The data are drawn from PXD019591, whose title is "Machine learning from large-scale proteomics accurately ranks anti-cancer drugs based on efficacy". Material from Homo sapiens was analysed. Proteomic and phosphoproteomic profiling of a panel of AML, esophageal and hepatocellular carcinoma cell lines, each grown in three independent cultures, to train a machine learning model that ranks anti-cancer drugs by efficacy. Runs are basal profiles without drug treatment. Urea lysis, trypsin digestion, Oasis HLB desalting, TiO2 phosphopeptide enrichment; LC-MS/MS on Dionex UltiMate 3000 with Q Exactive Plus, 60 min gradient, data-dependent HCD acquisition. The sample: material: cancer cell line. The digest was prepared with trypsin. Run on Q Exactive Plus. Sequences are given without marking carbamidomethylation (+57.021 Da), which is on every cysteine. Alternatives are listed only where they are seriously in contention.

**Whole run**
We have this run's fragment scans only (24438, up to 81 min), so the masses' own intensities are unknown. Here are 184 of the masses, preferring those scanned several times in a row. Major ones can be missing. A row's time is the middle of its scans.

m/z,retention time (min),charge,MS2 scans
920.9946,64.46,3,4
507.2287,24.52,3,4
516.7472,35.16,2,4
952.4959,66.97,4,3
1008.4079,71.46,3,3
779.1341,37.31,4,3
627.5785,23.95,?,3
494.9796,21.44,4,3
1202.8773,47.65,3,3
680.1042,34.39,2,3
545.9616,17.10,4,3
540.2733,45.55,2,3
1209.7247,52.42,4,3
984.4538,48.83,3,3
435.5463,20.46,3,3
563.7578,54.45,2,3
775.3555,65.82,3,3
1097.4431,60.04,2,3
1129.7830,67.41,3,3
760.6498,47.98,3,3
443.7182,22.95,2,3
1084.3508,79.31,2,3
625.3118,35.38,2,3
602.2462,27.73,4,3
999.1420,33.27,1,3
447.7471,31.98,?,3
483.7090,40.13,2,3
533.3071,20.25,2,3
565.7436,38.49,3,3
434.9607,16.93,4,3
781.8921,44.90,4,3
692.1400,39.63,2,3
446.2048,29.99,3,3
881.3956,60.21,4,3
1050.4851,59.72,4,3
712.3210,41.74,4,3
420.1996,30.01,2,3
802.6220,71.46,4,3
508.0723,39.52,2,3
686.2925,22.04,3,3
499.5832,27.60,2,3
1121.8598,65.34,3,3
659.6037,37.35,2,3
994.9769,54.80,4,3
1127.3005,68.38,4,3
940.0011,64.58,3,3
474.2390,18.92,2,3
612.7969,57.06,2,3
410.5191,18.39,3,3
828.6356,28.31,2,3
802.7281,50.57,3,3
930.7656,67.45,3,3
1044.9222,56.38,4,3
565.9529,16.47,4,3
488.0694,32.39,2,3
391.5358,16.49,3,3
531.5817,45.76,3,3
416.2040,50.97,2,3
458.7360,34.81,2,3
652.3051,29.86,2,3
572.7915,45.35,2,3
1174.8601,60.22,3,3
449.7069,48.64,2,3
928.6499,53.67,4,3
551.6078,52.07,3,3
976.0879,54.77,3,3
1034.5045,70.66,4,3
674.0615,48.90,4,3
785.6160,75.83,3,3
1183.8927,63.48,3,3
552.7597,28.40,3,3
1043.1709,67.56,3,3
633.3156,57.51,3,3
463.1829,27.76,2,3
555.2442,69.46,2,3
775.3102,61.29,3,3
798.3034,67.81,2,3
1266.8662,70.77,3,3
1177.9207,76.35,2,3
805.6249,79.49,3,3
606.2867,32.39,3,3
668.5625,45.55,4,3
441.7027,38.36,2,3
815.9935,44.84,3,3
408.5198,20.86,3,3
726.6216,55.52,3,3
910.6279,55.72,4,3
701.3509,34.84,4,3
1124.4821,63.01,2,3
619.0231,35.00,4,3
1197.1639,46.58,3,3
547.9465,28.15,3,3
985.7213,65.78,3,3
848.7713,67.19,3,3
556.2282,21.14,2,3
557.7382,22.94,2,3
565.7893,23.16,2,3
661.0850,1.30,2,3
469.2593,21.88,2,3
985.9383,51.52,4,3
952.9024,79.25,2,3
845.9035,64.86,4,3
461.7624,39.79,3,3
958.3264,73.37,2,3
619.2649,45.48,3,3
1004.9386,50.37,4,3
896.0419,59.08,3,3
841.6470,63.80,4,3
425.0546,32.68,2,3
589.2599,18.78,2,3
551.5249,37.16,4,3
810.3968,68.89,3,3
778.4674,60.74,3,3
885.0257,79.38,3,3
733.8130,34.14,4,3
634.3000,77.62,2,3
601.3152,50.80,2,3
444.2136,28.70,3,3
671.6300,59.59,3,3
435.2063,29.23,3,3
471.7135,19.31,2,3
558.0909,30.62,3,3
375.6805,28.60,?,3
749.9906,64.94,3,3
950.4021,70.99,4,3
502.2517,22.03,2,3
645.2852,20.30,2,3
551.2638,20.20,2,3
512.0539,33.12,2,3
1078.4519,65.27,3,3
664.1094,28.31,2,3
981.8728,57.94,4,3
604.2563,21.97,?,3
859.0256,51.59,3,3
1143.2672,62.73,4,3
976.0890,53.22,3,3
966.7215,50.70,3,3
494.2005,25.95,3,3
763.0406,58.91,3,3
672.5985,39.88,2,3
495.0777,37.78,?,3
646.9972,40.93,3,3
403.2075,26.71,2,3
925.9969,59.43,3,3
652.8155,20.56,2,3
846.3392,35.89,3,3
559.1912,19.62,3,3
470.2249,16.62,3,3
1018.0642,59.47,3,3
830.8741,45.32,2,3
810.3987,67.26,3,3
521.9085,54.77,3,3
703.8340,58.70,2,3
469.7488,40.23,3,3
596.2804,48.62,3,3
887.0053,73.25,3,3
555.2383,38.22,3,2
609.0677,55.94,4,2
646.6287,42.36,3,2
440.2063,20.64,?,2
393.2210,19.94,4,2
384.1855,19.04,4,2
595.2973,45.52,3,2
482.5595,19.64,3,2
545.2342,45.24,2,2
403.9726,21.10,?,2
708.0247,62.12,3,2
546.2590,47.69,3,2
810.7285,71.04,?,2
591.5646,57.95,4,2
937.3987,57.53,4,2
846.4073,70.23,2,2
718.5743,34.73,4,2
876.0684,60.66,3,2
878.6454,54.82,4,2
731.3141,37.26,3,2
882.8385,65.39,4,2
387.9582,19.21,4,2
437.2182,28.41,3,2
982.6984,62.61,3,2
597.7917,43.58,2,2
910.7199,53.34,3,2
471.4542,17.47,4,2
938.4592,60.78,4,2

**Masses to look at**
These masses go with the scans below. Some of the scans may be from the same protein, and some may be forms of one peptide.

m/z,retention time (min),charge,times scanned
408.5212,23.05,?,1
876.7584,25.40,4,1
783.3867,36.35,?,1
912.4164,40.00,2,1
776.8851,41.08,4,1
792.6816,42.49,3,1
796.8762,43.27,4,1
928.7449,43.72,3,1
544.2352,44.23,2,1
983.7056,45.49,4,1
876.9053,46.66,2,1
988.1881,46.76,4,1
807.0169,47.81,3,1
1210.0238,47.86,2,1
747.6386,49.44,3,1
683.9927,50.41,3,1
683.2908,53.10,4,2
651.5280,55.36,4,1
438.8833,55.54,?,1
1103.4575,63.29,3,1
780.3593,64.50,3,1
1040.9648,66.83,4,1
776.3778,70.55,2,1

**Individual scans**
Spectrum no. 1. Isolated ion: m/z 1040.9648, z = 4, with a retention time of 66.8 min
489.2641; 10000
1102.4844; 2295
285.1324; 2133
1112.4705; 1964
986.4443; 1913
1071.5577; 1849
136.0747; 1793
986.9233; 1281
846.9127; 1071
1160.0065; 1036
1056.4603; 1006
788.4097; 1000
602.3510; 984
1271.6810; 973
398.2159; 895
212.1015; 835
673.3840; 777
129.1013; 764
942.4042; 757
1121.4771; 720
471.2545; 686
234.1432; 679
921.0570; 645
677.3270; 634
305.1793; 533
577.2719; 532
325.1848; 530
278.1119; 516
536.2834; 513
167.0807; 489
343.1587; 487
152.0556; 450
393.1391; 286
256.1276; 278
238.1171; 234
Peaks accounted for:
234.1432  y2 +SK
305.1793  y3 +A
489.2641  y5 +PS
602.3510  y6 +L
673.3840  y7 +A
788.4097  y8 +D
1160.0065  y21++
285.1324  b2 +FH
398.2159  b3 +I
942.4042  b7
129.1013  y1-H2O
471.2545  y5-H2O
1071.5577  y11-H3PO4
536.2834  y11-H3PO4++
1271.6810  y13-H3PO4
1121.4771  b19-H3PO4++
212.1015  internal NP
238.1171  internal PSA-H2O
256.1276  internal PSA
325.1848  internal PNL
343.1587  internal PSAS
Rank 1: FHINWEDNTEKLEDAES(+79.97)SNPNLQSLLS(+79.97)TDALPSASK (doubtful, 35%); or FHINWEDNTEKLEDAESS(+79.97)NPNLQSLLS(+79.97)TDALPSASK (doubtful, 30%); or FHINWEDNT(+79.97)EKLEDAESSNPNLQSLLS(+79.97)TDALPSASK (doubtful, 5%); or FHINWEDNTEKLEDAES(+79.97)SNPNLQSLLST(+79.97)DALPSASK (doubtful, 5%)
The peaks do not settle the modification site.

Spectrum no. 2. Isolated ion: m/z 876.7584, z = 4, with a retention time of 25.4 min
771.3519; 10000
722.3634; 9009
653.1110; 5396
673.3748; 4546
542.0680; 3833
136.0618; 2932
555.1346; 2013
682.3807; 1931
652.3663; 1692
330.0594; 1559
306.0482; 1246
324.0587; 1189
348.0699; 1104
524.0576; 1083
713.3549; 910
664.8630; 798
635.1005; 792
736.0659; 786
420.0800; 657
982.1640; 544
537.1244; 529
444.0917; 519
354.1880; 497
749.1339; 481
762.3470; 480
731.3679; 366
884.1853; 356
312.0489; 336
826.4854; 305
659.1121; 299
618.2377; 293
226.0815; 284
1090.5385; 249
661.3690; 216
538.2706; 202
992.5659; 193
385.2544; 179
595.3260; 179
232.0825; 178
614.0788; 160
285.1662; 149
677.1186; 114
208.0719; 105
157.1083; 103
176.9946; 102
Peaks accounted for: none made
Rank 1: unidentified

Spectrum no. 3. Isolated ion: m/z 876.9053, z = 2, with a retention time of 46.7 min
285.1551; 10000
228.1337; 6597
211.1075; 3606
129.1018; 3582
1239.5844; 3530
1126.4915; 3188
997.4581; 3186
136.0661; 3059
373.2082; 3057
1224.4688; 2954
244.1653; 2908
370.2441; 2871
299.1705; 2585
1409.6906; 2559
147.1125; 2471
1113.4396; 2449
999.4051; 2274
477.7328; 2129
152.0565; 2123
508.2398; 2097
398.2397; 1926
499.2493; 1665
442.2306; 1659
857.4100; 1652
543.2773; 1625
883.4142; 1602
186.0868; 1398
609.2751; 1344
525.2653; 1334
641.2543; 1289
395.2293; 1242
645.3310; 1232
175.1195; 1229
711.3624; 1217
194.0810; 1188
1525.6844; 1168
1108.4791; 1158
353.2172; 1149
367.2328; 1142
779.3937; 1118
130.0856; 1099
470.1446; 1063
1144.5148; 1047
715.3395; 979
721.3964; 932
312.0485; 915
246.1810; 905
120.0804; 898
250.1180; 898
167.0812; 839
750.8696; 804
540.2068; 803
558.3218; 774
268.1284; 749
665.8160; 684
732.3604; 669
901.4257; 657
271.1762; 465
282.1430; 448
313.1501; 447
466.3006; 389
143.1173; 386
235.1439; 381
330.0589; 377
Peaks accounted for:
147.1125  y1 +K
373.2082  y3 +PE
540.2068  y4 +S(+79.97)
641.2543  y5 +T
999.4051  y9
1113.4396  y10 +N
1525.6844  y14
228.1337  b2 +VQ
285.1551  b3 +G
398.2397  b4 +L
129.1018  y1-H2O
130.0856  y1-NH3
442.2306  y4-H3PO4
543.2773  y5-H3PO4
901.4257  y9-H3PO4
508.2398  y10-H3PO4++
1144.5148  y11-H3PO4
1224.4688  y11-H2O
211.1075  b2-NH3
268.1284  b3-NH3
370.2441  a4
186.0868  internal QG
299.1705  internal QGL
Rank 1: VQGLLENGDSVTS(+79.97)PEK (confident, 99%)

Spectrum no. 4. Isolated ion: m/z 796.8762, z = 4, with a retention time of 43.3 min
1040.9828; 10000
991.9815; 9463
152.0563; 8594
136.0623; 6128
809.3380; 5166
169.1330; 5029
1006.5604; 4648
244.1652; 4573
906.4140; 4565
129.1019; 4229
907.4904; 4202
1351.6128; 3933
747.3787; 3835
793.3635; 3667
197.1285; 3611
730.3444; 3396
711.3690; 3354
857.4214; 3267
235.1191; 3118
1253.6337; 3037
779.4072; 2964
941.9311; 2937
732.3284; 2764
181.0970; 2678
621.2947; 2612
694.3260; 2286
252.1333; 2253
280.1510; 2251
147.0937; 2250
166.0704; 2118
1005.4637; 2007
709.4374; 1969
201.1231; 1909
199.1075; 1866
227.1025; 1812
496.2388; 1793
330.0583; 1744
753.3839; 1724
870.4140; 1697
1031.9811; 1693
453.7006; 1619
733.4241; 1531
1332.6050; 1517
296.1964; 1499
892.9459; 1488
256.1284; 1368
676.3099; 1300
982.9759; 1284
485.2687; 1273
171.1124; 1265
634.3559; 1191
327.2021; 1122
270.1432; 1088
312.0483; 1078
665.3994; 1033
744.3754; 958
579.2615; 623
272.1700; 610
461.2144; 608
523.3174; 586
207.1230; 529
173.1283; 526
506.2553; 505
Peaks accounted for:
244.1652  y2 +PK
621.2947  y5 +PVT(+79.97)
1351.6128  y12
676.3099  y12++
793.3635  y14++ +PH
941.9311  y17++ +APE
1040.9828  y19++ +PT
694.3260  y19+++
809.3380  b7
453.7006  b8++ +P
1005.4637  b9 +V
129.1019  y1-H2O
327.2021  y3-H3PO4
523.3174  y5-H3PO4
732.3284  y6-NH3
1253.6337  y12-H3PO4
744.3754  y14-H3PO4++
857.4214  y16-H3PO4++
892.9459  y17-H3PO4++
1031.9811  y19-H2O++
256.1284  b3-H2O
485.2687  b5-H3PO4
711.3690  b7-H3PO4
907.4904  b9-H3PO4
1006.5604  b10-H3PO4
169.1330  internal PV-CO
171.1124  internal PT-CO
181.0970  internal PT-H2O
197.1285  internal PV
199.1075  internal PT
207.1230  internal PH-CO
227.1025  internal PE
235.1191  internal PH
252.1333  internal PTA-H2O
270.1432  internal PTA
296.1964  internal PVV
461.2144  internal PEPH
496.2388  internal PTAPE
Rank 1: SSVKT(+79.97)PEPVVPTAPEPHPTTSTDQPVT(+79.97)PK (tentative, 45%); or SS(+79.97)VKTPEPVVPTAPEPHPTTSTDQPVT(+79.97)PK (doubtful, 25%); or S(+79.97)SVKTPEPVVPTAPEPHPTTSTDQPVT(+79.97)PK (doubtful, 20%)
The peaks do not settle the modification site.

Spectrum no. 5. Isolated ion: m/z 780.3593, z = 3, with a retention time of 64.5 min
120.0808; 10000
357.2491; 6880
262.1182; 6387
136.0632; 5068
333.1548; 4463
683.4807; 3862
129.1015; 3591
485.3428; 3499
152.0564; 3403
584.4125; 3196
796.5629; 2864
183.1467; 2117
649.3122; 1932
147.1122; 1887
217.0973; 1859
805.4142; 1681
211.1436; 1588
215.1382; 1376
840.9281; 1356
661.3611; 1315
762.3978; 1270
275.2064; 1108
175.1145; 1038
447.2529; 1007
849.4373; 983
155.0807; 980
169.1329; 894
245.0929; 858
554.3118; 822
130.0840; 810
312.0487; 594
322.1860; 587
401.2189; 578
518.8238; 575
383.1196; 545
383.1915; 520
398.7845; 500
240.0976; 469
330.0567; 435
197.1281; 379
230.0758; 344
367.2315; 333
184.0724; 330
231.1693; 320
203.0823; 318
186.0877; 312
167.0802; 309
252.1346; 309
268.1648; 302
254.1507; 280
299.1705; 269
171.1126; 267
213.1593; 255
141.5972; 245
Peaks accounted for:
147.1122  y1 +K
357.2491  y3 +PI
485.3428  y4 +K
584.4125  y5 +V
683.4807  y6 +V
796.5629  y7 +L
398.7845  y7++
262.1182  b2 +FN
333.1548  b3 +A
129.1015  y1-H2O
130.0840  y1-NH3
518.8238  y9-NH3++
245.0929  b2-NH3
183.1467  internal PI-CO
186.0877  internal NA
211.1436  internal PI
213.1593  internal LV
299.1705  internal NAI
120.0808  imm F
Rank 1: FNAIS(+79.97)S(+79.97)EDFDQELVVKPIK (fairly confident, 90%)

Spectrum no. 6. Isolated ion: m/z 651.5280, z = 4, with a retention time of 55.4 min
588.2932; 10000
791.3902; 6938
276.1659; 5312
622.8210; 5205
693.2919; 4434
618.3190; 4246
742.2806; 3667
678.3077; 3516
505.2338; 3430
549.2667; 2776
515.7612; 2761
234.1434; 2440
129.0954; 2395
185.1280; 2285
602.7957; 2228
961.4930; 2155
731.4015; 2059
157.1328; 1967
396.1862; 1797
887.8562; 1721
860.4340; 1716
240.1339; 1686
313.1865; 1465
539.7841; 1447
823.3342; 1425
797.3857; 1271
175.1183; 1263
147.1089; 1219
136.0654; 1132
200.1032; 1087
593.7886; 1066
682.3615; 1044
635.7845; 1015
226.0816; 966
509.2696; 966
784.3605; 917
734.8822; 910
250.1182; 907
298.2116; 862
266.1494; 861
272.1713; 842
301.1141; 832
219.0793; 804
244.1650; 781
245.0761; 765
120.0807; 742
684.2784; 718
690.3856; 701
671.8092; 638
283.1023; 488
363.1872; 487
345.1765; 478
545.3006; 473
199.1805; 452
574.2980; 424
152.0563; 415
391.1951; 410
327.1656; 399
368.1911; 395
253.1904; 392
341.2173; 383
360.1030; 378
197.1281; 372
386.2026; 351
Peaks accounted for:
175.1183  y1 +R
276.1659  y2 +T
391.1951  y3 +D
505.2338  y4 +N
618.3190  y5 +L
731.4015  y6 +L
742.2806  b12++
784.3605  b7-H3PO4
635.7845  b11-H3PO4++
693.2919  b12-H3PO4++
823.3342  b14-H3PO4++
887.8562  b15-H3PO4++
341.2173  internal LLN
360.1030  internal DED
Rank 1: KREEGS(+79.97)DIEDEDMEELLNDTR (confident, 99%)

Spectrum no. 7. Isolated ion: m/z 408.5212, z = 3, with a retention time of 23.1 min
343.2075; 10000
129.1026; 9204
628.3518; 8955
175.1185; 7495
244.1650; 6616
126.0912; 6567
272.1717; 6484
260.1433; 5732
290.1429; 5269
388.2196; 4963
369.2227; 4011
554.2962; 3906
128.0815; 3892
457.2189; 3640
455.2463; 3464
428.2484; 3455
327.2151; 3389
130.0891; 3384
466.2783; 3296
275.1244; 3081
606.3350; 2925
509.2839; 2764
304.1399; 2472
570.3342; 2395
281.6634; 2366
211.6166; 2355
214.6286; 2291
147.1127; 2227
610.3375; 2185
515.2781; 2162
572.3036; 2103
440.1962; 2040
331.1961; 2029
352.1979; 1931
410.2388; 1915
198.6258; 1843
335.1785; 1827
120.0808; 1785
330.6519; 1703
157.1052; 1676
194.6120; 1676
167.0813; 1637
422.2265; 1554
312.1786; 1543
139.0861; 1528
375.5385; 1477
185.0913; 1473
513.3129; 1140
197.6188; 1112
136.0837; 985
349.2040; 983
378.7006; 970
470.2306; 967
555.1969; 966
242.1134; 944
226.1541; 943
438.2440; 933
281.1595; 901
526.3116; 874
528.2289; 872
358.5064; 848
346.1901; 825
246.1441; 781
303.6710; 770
Peaks accounted for:
147.1127  y1 +K
244.1650  y2 +P
331.1961  y3 +S
428.2484  y4 +P
214.6286  y4++
515.2781  y5 +S
572.3036  y6 +G
335.1785  y7++ +P
260.1433  b2 +KM
555.1969  b4 +S(+79.97)Q
129.1026  y1-H2O
226.1541  y2-H2O
410.2388  y4-H2O
554.2962  y6-H2O
457.2189  b4-H3PO4
242.1134  internal PGS
Rank 1: KMS(+79.97)QPGSPSPK (confident, 99%)

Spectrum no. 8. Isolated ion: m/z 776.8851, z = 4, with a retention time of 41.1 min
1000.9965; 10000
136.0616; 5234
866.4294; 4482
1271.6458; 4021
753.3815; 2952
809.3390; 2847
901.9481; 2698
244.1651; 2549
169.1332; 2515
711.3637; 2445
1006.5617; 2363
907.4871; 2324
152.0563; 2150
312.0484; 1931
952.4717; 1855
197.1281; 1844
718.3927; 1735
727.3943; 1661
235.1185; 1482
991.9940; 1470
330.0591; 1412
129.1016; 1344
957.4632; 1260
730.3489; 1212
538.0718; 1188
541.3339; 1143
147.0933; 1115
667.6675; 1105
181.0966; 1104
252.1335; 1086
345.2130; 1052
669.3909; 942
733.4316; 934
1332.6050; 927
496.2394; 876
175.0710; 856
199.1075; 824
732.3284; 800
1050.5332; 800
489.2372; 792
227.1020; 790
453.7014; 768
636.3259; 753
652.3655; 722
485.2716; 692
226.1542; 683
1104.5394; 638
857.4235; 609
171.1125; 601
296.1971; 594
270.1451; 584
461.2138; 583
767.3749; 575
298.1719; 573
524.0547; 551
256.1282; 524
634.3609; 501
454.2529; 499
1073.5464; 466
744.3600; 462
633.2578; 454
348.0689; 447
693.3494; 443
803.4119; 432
Peaks accounted for:
244.1651  y2 +PK
345.2130  y3 +T
541.3339  y5 +PV
669.3909  y6 +Q
1073.5464  y10
1271.6458  y12 +PT
636.3259  y12++
753.3815  y14++ +PH
866.4294  y16++ +PE
901.9481  y17++ +A
952.4717  y18++ +T
1000.9965  y19++ +P
667.6675  y19+++
1050.5332  y20++ +V
175.0710  b2 +SS
809.3390  b7
453.7014  b8++ +P
1104.5394  b10 +VV
129.1016  y1-H2O
226.1542  y2-H2O
652.3655  y6-NH3
857.4235  y16-H2O++
991.9940  y19-H2O++
256.1282  b3-H2O
485.2716  b5-H3PO4
711.3637  b7-H3PO4
907.4871  b9-H3PO4
1006.5617  b10-H3PO4
957.4632  b18-NH3++
169.1332  internal PV-CO
171.1125  internal PT-CO
181.0966  internal PT-H2O
197.1281  internal PV
199.1075  internal PT
227.1020  internal PE
235.1185  internal PH
252.1335  internal PTA-H2O
270.1451  internal PTA
296.1971  internal PVV
461.2138  internal PEPH
496.2394  internal PTAPE
Rank 1: SSVKT(+79.97)PEPVVPTAPEPHPTTSTDQPVTPK (fairly confident, 85%); or S(+79.97)SVKTPEPVVPTAPEPHPTTSTDQPVTPK (doubtful, 5%); or SS(+79.97)VKTPEPVVPTAPEPHPTTSTDQPVTPK (doubtful, 5%)
The peaks do not settle the modification site.

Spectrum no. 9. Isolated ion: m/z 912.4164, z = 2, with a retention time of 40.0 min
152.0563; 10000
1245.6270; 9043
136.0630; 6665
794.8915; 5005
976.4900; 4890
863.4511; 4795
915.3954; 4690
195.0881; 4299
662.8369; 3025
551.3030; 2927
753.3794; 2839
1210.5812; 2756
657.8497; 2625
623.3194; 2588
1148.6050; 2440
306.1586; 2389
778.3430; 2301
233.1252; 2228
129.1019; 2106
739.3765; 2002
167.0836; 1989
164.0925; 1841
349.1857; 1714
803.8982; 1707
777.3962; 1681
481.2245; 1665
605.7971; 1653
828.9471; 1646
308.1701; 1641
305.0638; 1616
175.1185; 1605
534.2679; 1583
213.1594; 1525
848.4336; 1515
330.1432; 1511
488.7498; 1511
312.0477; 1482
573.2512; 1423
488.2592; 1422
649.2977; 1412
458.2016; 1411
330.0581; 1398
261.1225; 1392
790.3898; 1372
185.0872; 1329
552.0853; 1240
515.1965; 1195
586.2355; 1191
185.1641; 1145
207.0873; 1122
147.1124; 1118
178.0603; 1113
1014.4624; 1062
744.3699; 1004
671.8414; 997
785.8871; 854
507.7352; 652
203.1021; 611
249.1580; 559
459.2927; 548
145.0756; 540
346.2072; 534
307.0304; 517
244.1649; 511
Peaks accounted for:
481.2245  y4
195.0881  b2 +GH
308.1701  b3 +L
551.3030  b5 +SR
777.3962  b7 +PE
848.4336  b8 +A
976.4900  b9 +Q
488.7498  b9++
203.1021  y2-H2O
1245.6270  b12-H3PO4
623.3194  b12-H3PO4++
671.8414  b13-H3PO4++
753.3794  b14-H3PO4++
803.8982  b15-H3PO4++
Rank 1: GHLSRPEAQSLS(+79.97)PYTT (fairly confident, 90%); or GHLSRPEAQS(+79.97)LSPYTT (doubtful, 5%)
The peaks do not settle the modification site.

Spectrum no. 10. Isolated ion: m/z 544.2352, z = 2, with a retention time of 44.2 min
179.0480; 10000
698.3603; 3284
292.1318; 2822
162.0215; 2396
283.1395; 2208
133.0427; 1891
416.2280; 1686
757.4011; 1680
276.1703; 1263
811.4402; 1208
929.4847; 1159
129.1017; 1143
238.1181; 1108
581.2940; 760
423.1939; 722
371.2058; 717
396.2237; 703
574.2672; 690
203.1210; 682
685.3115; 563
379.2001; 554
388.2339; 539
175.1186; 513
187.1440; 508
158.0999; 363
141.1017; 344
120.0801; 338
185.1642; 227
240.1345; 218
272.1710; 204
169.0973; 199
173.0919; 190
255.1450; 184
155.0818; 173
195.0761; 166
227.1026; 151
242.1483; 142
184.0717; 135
Peaks accounted for: none made
Rank 1: unassigned

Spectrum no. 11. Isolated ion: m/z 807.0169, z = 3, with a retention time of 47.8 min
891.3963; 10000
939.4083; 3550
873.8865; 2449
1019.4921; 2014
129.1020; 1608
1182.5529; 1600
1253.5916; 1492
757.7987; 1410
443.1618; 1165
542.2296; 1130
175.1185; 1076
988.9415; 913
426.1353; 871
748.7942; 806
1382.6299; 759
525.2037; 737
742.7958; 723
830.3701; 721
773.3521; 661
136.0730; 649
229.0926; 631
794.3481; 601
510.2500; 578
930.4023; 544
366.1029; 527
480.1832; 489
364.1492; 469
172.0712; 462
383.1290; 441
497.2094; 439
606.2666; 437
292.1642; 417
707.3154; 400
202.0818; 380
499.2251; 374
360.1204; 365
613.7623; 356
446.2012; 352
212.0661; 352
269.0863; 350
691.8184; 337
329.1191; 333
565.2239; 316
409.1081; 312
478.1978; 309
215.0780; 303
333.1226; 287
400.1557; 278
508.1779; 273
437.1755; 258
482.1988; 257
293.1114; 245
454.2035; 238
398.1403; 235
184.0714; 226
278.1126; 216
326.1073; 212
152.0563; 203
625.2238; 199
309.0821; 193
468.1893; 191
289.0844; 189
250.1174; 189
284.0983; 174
Peaks accounted for:
175.1185  y1 +R
606.2666  y6
707.3154  y7 +T
794.3481  y8 +S
891.3963  y9 +P
446.2012  y9++
1019.4921  y10 +K
510.2500  y10++
1182.5529  y11 +Y
1253.5916  y12 +A
1382.6299  y13 +E
691.8184  y13++
773.3521  y14++ +Y
830.3701  y15++ +N
873.8865  y16++ +S
939.4083  y17++ +M
988.9415  y18++ +V
215.0780  b2 +(+43.01)-GN
329.1191  b3 +N
443.1618  b4 +N
542.2296  b5 +V
930.4023  y17-H2O++
426.1353  b4-NH3
525.2037  b5-NH3
184.0714  internal SN-H2O
202.0818  internal SN
229.0926  internal NN
250.1174  internal NY-CO
278.1126  internal NY
292.1642  internal YK
293.1114  internal YE
333.1226  internal MSN
364.1492  internal YEA
136.0730  imm Y
Rank 1: (+43.01)-GNNNVMSNYEAYKPSTGAMGDR (tentative, 60%)

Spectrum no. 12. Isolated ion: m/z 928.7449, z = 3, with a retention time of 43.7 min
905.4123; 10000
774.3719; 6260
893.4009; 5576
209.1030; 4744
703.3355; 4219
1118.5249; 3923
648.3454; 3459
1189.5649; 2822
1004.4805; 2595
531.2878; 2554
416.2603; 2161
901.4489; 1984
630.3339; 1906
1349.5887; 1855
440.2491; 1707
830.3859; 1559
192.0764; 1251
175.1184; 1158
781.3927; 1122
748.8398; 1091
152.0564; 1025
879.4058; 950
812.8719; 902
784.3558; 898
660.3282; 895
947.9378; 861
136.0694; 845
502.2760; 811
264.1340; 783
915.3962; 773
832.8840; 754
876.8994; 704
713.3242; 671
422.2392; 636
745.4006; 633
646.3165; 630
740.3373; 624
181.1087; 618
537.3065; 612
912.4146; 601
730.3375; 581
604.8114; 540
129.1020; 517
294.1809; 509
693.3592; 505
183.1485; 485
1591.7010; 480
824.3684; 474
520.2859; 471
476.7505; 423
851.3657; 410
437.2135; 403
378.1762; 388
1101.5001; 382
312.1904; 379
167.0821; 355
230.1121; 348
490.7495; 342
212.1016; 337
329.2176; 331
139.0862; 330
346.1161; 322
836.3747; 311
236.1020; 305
Peaks accounted for:
175.1184  y1 +R
416.2603  y3 +QI
531.2878  y4 +D
646.3165  y5 +D
703.3355  y6 +G
774.3719  y7 +A
905.4123  y8 +M
1004.4805  y9 +V
1118.5249  y10 +N
1189.5649  y11 +A
1349.5887  y12 +C
1591.7010  y14 +NQ
893.4009  y16++ +PP
209.1030  b2 +AH
520.2859  b5 +PLT
648.3454  b6 +Q
745.4006  b7 +P
1101.5001  y10-NH3
502.2760  b5-H2O
630.3339  b6-H2O
901.4489  b9-H3PO4
181.1087  a2
212.1016  internal PN
230.1121  internal TQ
294.1809  internal PLT-H2O
312.1904  internal PLT
346.1161  internal CAN
437.2135  internal PPNQ
440.2491  internal PLTQ
Rank 1: AHPLTQPSS(+79.97)PPNQCANVMAGDDQIR (leaning, 75%); or AHPLTQPS(+79.97)SPPNQCANVMAGDDQIR (doubtful, 20%)
The peaks do not settle the modification site.

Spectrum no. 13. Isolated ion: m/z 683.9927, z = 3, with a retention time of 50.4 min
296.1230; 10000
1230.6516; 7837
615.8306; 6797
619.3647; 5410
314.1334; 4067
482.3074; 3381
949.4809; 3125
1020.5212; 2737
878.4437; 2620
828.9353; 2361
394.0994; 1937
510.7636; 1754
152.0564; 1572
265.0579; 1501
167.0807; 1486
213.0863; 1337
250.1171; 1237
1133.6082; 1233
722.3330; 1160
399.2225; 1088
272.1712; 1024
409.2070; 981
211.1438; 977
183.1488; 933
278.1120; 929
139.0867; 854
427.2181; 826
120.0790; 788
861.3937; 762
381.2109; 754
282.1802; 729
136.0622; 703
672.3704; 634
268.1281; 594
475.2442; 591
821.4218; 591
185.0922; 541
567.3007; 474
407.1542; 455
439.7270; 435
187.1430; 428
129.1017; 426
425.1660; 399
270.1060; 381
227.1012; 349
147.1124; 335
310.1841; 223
Peaks accounted for:
272.1712  y2 +PR
482.3074  y4 +PL
619.3647  y5 +H
310.1841  y5++
821.4218  y7 +SD
878.4437  y8 +G
439.7270  y8++
949.4809  y9 +A
475.2442  y9++
1020.5212  y10 +A
510.7636  y10++
1133.6082  y11 +L
567.3007  y11++
1230.6516  y12 +P
615.8306  y12++
672.3704  y13++ +L
828.9353  y16++ +PDT
265.0579  b2 +S(+79.97)P
394.0994  b3 +E
167.0807  b2-H3PO4
296.1230  b3-H3PO4
722.3330  b7-H3PO4
183.1488  internal LP-CO
185.0922  internal PD-CO
211.1438  internal LP
213.0863  internal PD
227.1012  internal PE
282.1802  internal PLA
314.1334  internal PDT
427.2181  internal PDTL
Rank 1: S(+79.97)PEPDTLPLAAGSDHPLPR (confident, 99%)

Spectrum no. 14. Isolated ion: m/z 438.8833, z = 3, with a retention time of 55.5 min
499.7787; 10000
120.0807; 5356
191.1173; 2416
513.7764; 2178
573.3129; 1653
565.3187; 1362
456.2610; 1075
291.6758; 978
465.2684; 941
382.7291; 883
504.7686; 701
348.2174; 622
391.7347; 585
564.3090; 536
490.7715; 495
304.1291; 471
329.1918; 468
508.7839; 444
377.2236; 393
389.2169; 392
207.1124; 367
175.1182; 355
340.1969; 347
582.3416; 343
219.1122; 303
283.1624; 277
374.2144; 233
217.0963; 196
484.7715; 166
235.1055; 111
Peaks accounted for:
175.1182  y1 +R
329.1918  y3 +PG
582.3416  y5 +PR
291.6758  y5++
348.2174  y6++ +L
391.7347  y7++ +S
465.2684  y8++ +F
219.1122  b2 +AF
565.3187  y5-NH3
283.1624  y5-NH3++
382.7291  y7-H2O++
456.2610  y8-H2O++
499.7787  y9-H3PO4++
573.3129  y10-H3PO4++
191.1173  a2
207.1124  internal FS-CO
217.0963  internal FS-H2O
235.1055  internal FS
120.0807  imm F
Rank 1: AFS(+79.97)FSLPRPGR (leaning, 75%); or AFSFS(+79.97)LPRPGR (doubtful, 25%)
The peaks do not settle the modification site.

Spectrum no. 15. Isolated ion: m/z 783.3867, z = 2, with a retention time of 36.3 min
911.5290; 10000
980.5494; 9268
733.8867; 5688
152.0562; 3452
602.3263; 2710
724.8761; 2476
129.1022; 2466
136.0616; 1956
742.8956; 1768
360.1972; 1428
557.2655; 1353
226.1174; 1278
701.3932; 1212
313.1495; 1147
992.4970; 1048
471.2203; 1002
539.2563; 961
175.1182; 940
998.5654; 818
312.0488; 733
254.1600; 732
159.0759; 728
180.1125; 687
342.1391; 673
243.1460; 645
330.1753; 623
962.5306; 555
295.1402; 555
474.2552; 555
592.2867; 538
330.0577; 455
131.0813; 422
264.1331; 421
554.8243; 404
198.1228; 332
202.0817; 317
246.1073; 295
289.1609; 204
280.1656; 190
Peaks accounted for:
175.1182  y1 +R
289.1609  y2 +N
360.1972  y3 +A
602.3263  y5 +LE
701.3932  y6 +V
911.5290  y8 +PL
159.0759  b2 +SA
246.1073  b3 +S
980.5494  y9-H3PO4
554.8243  y10-H3PO4++
342.1391  b4-H2O
471.2203  b5-NH3
557.2655  b6-H3PO4
131.0813  a2
202.0817  internal SN
243.1460  internal NK
330.1753  internal SNK
Rank 1: SASNKS(+79.97)PLVLEANR (confident, 99%)

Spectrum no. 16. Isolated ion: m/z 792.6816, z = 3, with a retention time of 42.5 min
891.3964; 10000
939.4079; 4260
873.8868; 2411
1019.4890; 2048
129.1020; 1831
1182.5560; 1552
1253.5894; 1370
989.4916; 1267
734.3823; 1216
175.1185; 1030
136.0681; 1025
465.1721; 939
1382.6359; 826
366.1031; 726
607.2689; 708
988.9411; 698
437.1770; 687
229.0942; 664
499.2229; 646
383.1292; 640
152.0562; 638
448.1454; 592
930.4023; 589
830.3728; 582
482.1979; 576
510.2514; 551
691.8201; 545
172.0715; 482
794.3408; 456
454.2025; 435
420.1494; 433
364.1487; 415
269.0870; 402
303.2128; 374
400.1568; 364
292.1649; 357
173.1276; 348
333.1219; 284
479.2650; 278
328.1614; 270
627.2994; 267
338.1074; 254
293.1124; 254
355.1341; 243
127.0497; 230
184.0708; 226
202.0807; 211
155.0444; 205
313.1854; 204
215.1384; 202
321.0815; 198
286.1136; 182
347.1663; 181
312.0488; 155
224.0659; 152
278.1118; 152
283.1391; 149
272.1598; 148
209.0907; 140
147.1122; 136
Peaks accounted for:
175.1185  y1 +R
347.1663  y3 +GD
794.3408  y8
891.3964  y9 +P
1019.4890  y10 +K
510.2514  y10++
1182.5560  y11 +Y
1253.5894  y12 +A
627.2994  y12++
1382.6359  y13 +E
691.8201  y13++
830.3728  y15++ +NY
873.8868  y16++ +S
939.4079  y17++ +M
988.9411  y18++ +V
172.0715  b2 +GN
286.1136  b3 +N
400.1568  b4 +N
499.2229  b5 +V
930.4023  y17-H2O++
155.0444  b2-NH3
269.0870  b3-NH3
383.1292  b4-NH3
482.1979  b5-NH3
184.0708  internal SN-H2O
202.0807  internal SN
229.0942  internal NN
278.1118  internal NY
292.1649  internal YK
293.1124  internal YE
313.1854  internal KPS
328.1614  internal NNV
333.1219  internal MSN
364.1487  internal YEA
Rank 1: GNNNVMSNYEAYKPSTGAMGDR (confident, 99%)

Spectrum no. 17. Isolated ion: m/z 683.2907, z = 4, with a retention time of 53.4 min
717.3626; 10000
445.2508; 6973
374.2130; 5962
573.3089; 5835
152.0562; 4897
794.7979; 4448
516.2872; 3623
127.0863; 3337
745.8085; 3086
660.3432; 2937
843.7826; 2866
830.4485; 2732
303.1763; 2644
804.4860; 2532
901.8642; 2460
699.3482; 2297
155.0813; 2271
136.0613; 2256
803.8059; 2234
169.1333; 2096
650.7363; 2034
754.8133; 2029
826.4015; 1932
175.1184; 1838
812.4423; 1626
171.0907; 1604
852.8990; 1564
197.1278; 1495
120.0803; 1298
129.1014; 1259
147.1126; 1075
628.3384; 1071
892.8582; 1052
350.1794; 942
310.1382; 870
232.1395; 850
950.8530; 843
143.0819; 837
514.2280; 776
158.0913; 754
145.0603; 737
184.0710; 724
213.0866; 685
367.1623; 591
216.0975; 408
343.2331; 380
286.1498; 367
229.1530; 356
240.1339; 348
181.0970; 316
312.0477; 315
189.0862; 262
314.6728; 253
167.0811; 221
Peaks accounted for:
175.1184  y1 +R
232.1395  y2 +G
303.1763  y3 +A
374.2130  y4 +A
445.2508  y5 +A
516.2872  y6 +A
573.3089  y7 +G
660.3432  y8 +S
717.3626  y9 +G
830.4485  y10 +L
155.0813  b2 +GP
367.1623  b4 +PD
514.2280  b5 +F
950.8530  b16++
158.0913  y1-NH3
286.1498  y3-NH3
699.3482  y9-H2O
350.1794  y9-H2O++
812.4423  y10-H2O
803.8059  b14-H3PO4++
843.7826  b14-H2O++
901.8642  b16-H3PO4++
127.0863  a2
143.0819  internal AA
145.0603  internal GS
169.1333  internal PV-CO
197.1278  internal PV
213.0866  internal PD
216.0975  internal SGA
310.1382  internal PPD
120.0803  imm F
Rank 1: GPPDFS(+79.97)SDEEREPT(+79.97)PVLGSGAAAAGR (tentative, 45%); or GPPDFSS(+79.97)DEEREPT(+79.97)PVLGSGAAAAGR (doubtful, 35%); or GPPDFS(+79.97)S(+79.97)DEEREPTPVLGSGAAAAGR (doubtful, 20%)
The peaks do not settle the modification site.

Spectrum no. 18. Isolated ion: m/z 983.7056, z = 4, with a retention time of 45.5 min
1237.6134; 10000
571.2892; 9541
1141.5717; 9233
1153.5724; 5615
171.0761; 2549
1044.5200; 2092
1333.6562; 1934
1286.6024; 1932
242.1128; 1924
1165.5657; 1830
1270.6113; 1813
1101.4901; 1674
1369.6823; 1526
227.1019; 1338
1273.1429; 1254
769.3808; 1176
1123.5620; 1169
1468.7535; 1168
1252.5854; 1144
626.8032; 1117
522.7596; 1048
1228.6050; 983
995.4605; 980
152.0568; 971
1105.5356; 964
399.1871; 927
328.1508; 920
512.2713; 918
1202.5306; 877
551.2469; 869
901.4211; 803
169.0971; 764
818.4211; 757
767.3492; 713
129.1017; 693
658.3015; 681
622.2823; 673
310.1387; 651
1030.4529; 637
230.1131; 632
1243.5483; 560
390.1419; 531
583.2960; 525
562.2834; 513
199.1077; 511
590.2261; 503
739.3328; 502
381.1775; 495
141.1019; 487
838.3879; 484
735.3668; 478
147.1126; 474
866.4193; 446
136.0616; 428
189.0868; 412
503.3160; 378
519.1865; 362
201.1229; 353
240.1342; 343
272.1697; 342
Peaks accounted for:
147.1126  y1 +K
503.3160  y4 +KVE
818.4211  y7 +GEE
1044.5200  y9 +PE
522.7596  y9++
1141.5717  y10 +P
571.2892  y10++
1270.6113  y11 +E
1369.6823  y12 +V
1468.7535  y13 +V
1286.6024  y23++
189.0868  b2 +ST
658.3015  b7
129.1017  y1-H2O
1123.5620  y10-H2O
562.2834  y10-H2O++
626.8032  y11-H2O++
1153.5724  y21-H3PO4++
1237.6134  y23-H3PO4++
1273.1429  y24-H3PO4++
171.0761  b2-H2O
242.1128  b3-H2O
141.1019  internal AP-CO
169.0971  internal AP
199.1077  internal PE-CO
227.1019  internal PE
230.1131  internal TQ
240.1342  internal APA
310.1387  internal PET-H2O
328.1508  internal PET
381.1775  internal PPEG
390.1419  internal CTQ
399.1871  internal TAPE
512.2713  internal PETAI
519.1865  internal ECTQ
Rank 1: STAPETAIECTQAPAPAS(+79.97)EDEKVVVEPPEGEEKVEK (fairly confident, 90%)

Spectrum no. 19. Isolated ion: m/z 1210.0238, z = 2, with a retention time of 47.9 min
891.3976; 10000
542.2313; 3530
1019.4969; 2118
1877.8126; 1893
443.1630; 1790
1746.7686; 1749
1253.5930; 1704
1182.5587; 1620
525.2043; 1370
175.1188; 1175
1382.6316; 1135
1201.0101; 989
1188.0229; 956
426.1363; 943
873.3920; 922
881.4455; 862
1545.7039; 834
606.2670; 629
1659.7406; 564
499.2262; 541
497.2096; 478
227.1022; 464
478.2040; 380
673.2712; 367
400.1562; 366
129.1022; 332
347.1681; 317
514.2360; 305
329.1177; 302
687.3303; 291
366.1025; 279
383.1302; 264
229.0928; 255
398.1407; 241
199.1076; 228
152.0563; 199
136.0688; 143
Compared with scan 16, this peptide measures about 43.01 Da heavier. Shared peaks include that scan's y1, y3, y9, y10, y11, y12 and y13. Moved by the same mass: scan 16's b3 to 329.1177, b4 to 443.1630, b5 to 542.2313.
Peaks accounted for:
175.1188  y1 +R
347.1681  y3 +GD
478.2040  y4 +M
606.2670  y6 +GA
891.3976  y9 +PST
1019.4969  y10 +K
1182.5587  y11 +Y
1253.5930  y12 +A
1382.6316  y13 +E
1545.7039  y14 +Y
1659.7406  y15 +N
1746.7686  y16 +S
1877.8126  y17 +M
329.1177  b3 +(+43.01)-GNN
443.1630  b4 +N
542.2313  b5 +V
673.2712  b6 +M
873.3920  y9-H2O
426.1363  b4-NH3
525.2043  b5-NH3
514.2360  a5
1201.0101  parent-H2O++
229.0928  internal NN
Rank 1: (+43.01)-GNNNVMSNYEAYKPSTGAMGDR (fairly confident, 85%)

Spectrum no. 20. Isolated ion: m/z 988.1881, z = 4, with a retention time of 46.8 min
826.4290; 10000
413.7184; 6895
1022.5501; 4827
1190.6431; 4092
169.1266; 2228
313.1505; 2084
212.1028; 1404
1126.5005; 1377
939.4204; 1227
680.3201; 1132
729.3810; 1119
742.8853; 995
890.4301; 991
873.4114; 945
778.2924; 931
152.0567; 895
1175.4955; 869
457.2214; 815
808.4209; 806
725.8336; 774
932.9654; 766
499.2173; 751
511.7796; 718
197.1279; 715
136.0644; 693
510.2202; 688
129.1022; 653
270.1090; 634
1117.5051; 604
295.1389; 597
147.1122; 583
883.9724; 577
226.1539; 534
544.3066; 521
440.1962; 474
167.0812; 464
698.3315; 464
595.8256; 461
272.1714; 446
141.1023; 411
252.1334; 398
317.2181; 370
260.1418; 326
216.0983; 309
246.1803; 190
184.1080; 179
Peaks accounted for: none made
Rank 1: unidentified

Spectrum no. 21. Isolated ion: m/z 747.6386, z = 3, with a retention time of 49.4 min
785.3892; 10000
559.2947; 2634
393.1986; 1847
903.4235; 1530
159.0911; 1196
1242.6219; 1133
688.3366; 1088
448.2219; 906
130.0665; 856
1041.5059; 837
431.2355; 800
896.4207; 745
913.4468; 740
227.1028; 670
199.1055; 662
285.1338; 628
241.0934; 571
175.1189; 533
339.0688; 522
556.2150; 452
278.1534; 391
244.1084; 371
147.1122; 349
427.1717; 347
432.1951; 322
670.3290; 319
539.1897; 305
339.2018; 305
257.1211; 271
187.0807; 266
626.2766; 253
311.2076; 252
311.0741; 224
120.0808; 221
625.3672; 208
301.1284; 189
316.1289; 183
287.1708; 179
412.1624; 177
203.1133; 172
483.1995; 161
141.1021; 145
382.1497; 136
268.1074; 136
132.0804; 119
Peaks accounted for:
175.1189  y1 +R
431.2355  y4 +GAQ
559.2947  y6 +GA
688.3366  y7 +E
785.3892  y8 +P
393.1986  y8++
913.4468  y9 +Q
1041.5059  y11 +GA
339.0688  b3 +S(+79.97)GN
670.3290  y7-H2O
896.4207  y9-NH3
448.2219  y9-H2O++
241.0934  b3-H3PO4
427.1717  b4-H3PO4
556.2150  b5-H3PO4
311.0741  a3
199.1055  internal PE-CO
227.1028  internal PE
244.1084  internal GW
301.1284  internal NW
316.1289  internal WE
159.0911  imm W
Rank 1: S(+79.97)GNWESSEGWGAQPEGAGAQR (fairly confident, 95%)

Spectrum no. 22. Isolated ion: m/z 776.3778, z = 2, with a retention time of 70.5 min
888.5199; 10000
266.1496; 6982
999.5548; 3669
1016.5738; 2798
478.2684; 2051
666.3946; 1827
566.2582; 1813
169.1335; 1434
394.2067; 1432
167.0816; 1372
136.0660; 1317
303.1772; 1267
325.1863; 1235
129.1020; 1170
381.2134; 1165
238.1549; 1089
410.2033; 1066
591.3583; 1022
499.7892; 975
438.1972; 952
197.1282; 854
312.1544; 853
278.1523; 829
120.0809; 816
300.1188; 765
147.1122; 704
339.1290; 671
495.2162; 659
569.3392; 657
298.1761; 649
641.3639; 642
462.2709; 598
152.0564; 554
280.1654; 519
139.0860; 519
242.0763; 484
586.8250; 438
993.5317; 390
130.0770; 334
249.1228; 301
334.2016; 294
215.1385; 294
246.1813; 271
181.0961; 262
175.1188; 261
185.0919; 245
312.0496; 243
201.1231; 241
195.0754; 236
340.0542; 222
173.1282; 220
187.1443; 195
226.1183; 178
Peaks accounted for:
147.1122  y1 +K
278.1523  y2 +M
478.2684  y4 +SL
888.5199  y8
1016.5738  y9 +Q
340.0542  b3 +DGS(+79.97)
129.1020  y1-H2O
999.5548  y9-NH3
499.7892  y9-H2O++
641.3639  y12-H3PO4++
242.0763  b3-H3PO4
339.1290  b4-H3PO4
438.1972  b5-H3PO4
566.2582  b6-H3PO4
167.0816  internal PS-H2O
169.1335  internal PV-CO
173.1282  internal SL-CO
185.0919  internal PS
197.1282  internal PV
201.1231  internal SL
226.1183  internal QP
280.1654  internal PSL-H2O
298.1761  internal PSL
325.1863  internal PVQ
Rank 1: DGS(+79.97)PVQPSLLSLMK (confident, 99%)

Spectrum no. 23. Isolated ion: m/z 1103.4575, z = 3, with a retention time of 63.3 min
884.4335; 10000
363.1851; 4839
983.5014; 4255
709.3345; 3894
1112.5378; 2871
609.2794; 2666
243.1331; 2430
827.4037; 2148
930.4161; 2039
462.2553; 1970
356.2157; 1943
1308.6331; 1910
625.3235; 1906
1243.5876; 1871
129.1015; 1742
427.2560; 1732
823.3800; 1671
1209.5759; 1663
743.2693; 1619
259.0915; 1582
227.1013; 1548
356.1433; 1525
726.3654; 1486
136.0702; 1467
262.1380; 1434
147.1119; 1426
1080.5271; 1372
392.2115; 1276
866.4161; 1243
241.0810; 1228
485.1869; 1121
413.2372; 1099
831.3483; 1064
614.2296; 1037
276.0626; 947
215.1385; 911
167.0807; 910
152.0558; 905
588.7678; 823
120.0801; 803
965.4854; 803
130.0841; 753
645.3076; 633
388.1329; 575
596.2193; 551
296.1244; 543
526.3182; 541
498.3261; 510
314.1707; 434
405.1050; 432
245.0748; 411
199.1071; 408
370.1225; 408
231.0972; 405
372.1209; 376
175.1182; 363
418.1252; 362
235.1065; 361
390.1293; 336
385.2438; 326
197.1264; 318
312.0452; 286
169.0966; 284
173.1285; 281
Peaks accounted for:
147.1119  y1 +K
262.1380  y2 +D
363.1851  y3 +T
462.2553  y4 +V
625.3235  y5 +Y
726.3654  y6 +T
827.4037  y7 +T
884.4335  y8 +G
983.5014  y9 +V
1112.5378  y10 +E
1243.5876  y11 +M
243.1331  b2 +LE
356.2157  b3 +L
427.2560  b4 +A
526.3182  b5 +V
930.4161  b8 +CDE
129.1015  y1-H2O
130.0841  y1-NH3
709.3345  y6-NH3
866.4161  y8-H2O
965.4854  y9-H2O
215.1385  a2
498.3261  a5
199.1071  internal EP-CO
227.1013  internal EP
231.0972  internal EE-CO
241.0810  internal EE-H2O
245.0748  internal DE
259.0915  internal EE
276.0626  internal CD
314.1707  internal ELA
356.1433  internal EPE
370.1225  internal EEE-H2O
372.1209  internal EEM-H2O
388.1329  internal EEE
390.1293  internal EEM
405.1050  internal CDE
413.2372  internal ELAV
485.1869  internal EPEE
614.2296  internal PEEEE
743.2693  internal PEEEEE
Rank 1: LELAVCDEPS(+79.97)EPEEEEEMEVGTTYVTDK (confident, 99%)

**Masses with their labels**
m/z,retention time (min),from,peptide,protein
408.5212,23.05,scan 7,KMS(+79.97)QPGSPSPK,CHD4
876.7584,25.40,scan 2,unknown,-
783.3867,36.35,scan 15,SASNKS(+79.97)PLVLEANR,BAP1
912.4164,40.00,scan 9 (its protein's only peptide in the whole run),GHLSRPEAQSLS(+79.97)PYTT (site uncertain),MTA2 (rests on one peptide)
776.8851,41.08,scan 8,SSVKT(+79.97)PEPVVPTAPEPHPTTSTDQPVTPK (site uncertain),MDC1
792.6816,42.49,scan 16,GNNNVMSNYEAYKPSTGAMGDR,DDX42
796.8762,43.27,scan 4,SSVKT(+79.97)PEPVVPTAPEPHPTTSTDQPVT(+79.97)PK (site uncertain),MDC1
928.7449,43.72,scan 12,AHPLTQPSS(+79.97)PPNQCANVMAGDDQIR (site uncertain),TET1
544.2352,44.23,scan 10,unknown,-
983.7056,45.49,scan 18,STAPETAIECTQAPAPAS(+79.97)EDEKVVVEPPEGEEKVEK,CHD4
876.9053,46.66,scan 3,VQGLLENGDSVTS(+79.97)PEK,KDM5C
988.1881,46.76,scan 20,unknown,-
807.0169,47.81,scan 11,(+43.01)-GNNNVMSNYEAYKPSTGAMGDR (uncertain),"DDX42, if the peptide is right"
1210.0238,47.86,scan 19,(+43.01)-GNNNVMSNYEAYKPSTGAMGDR,DDX42
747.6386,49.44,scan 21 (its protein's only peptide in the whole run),S(+79.97)GNWESSEGWGAQPEGAGAQR,SNX9 (rests on one peptide)
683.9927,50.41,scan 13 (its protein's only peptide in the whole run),S(+79.97)PEPDTLPLAAGSDHPLPR,FBXL19 (rests on one peptide)
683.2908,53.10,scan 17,GPPDFS(+79.97)SDEEREPT(+79.97)PVLGSGAAAAGR (site uncertain),TMPO
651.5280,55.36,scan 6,KREEGS(+79.97)DIEDEDMEELLNDTR,DDX55
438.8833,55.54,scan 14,AFS(+79.97)FSLPRPGR (site uncertain),RASGRP2
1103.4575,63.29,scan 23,LELAVCDEPS(+79.97)EPEEEEEMEVGTTYVTDK,MSH6
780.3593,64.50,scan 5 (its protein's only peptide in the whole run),FNAIS(+79.97)S(+79.97)EDFDQELVVKPIK,TECPR2 (rests on one peptide)
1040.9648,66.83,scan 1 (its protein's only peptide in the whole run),FHINWEDNTEKLEDAES(+79.97)SNPNLQSLLS(+79.97)TDALPSASK (only a guess),"ASF1A, if the peptide is right (rests on one peptide)"
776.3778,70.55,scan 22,DGS(+79.97)PVQPSLLSLMK,TET1

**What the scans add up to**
- Scans 7 and 18: 2 peptides of Chromodomain-helicase-DNA-binding protein 4 (CHD4, Q14839). These scans cover residues 1529-1539 and 1585-1620 of its 1912 residues.
- Scans 12 and 22: 2 peptides of Methylcytosine dioxygenase TET1 (TET1, Q8NFU7). These scans cover residues 869-882 and 1296-1320 of its 2136 residues.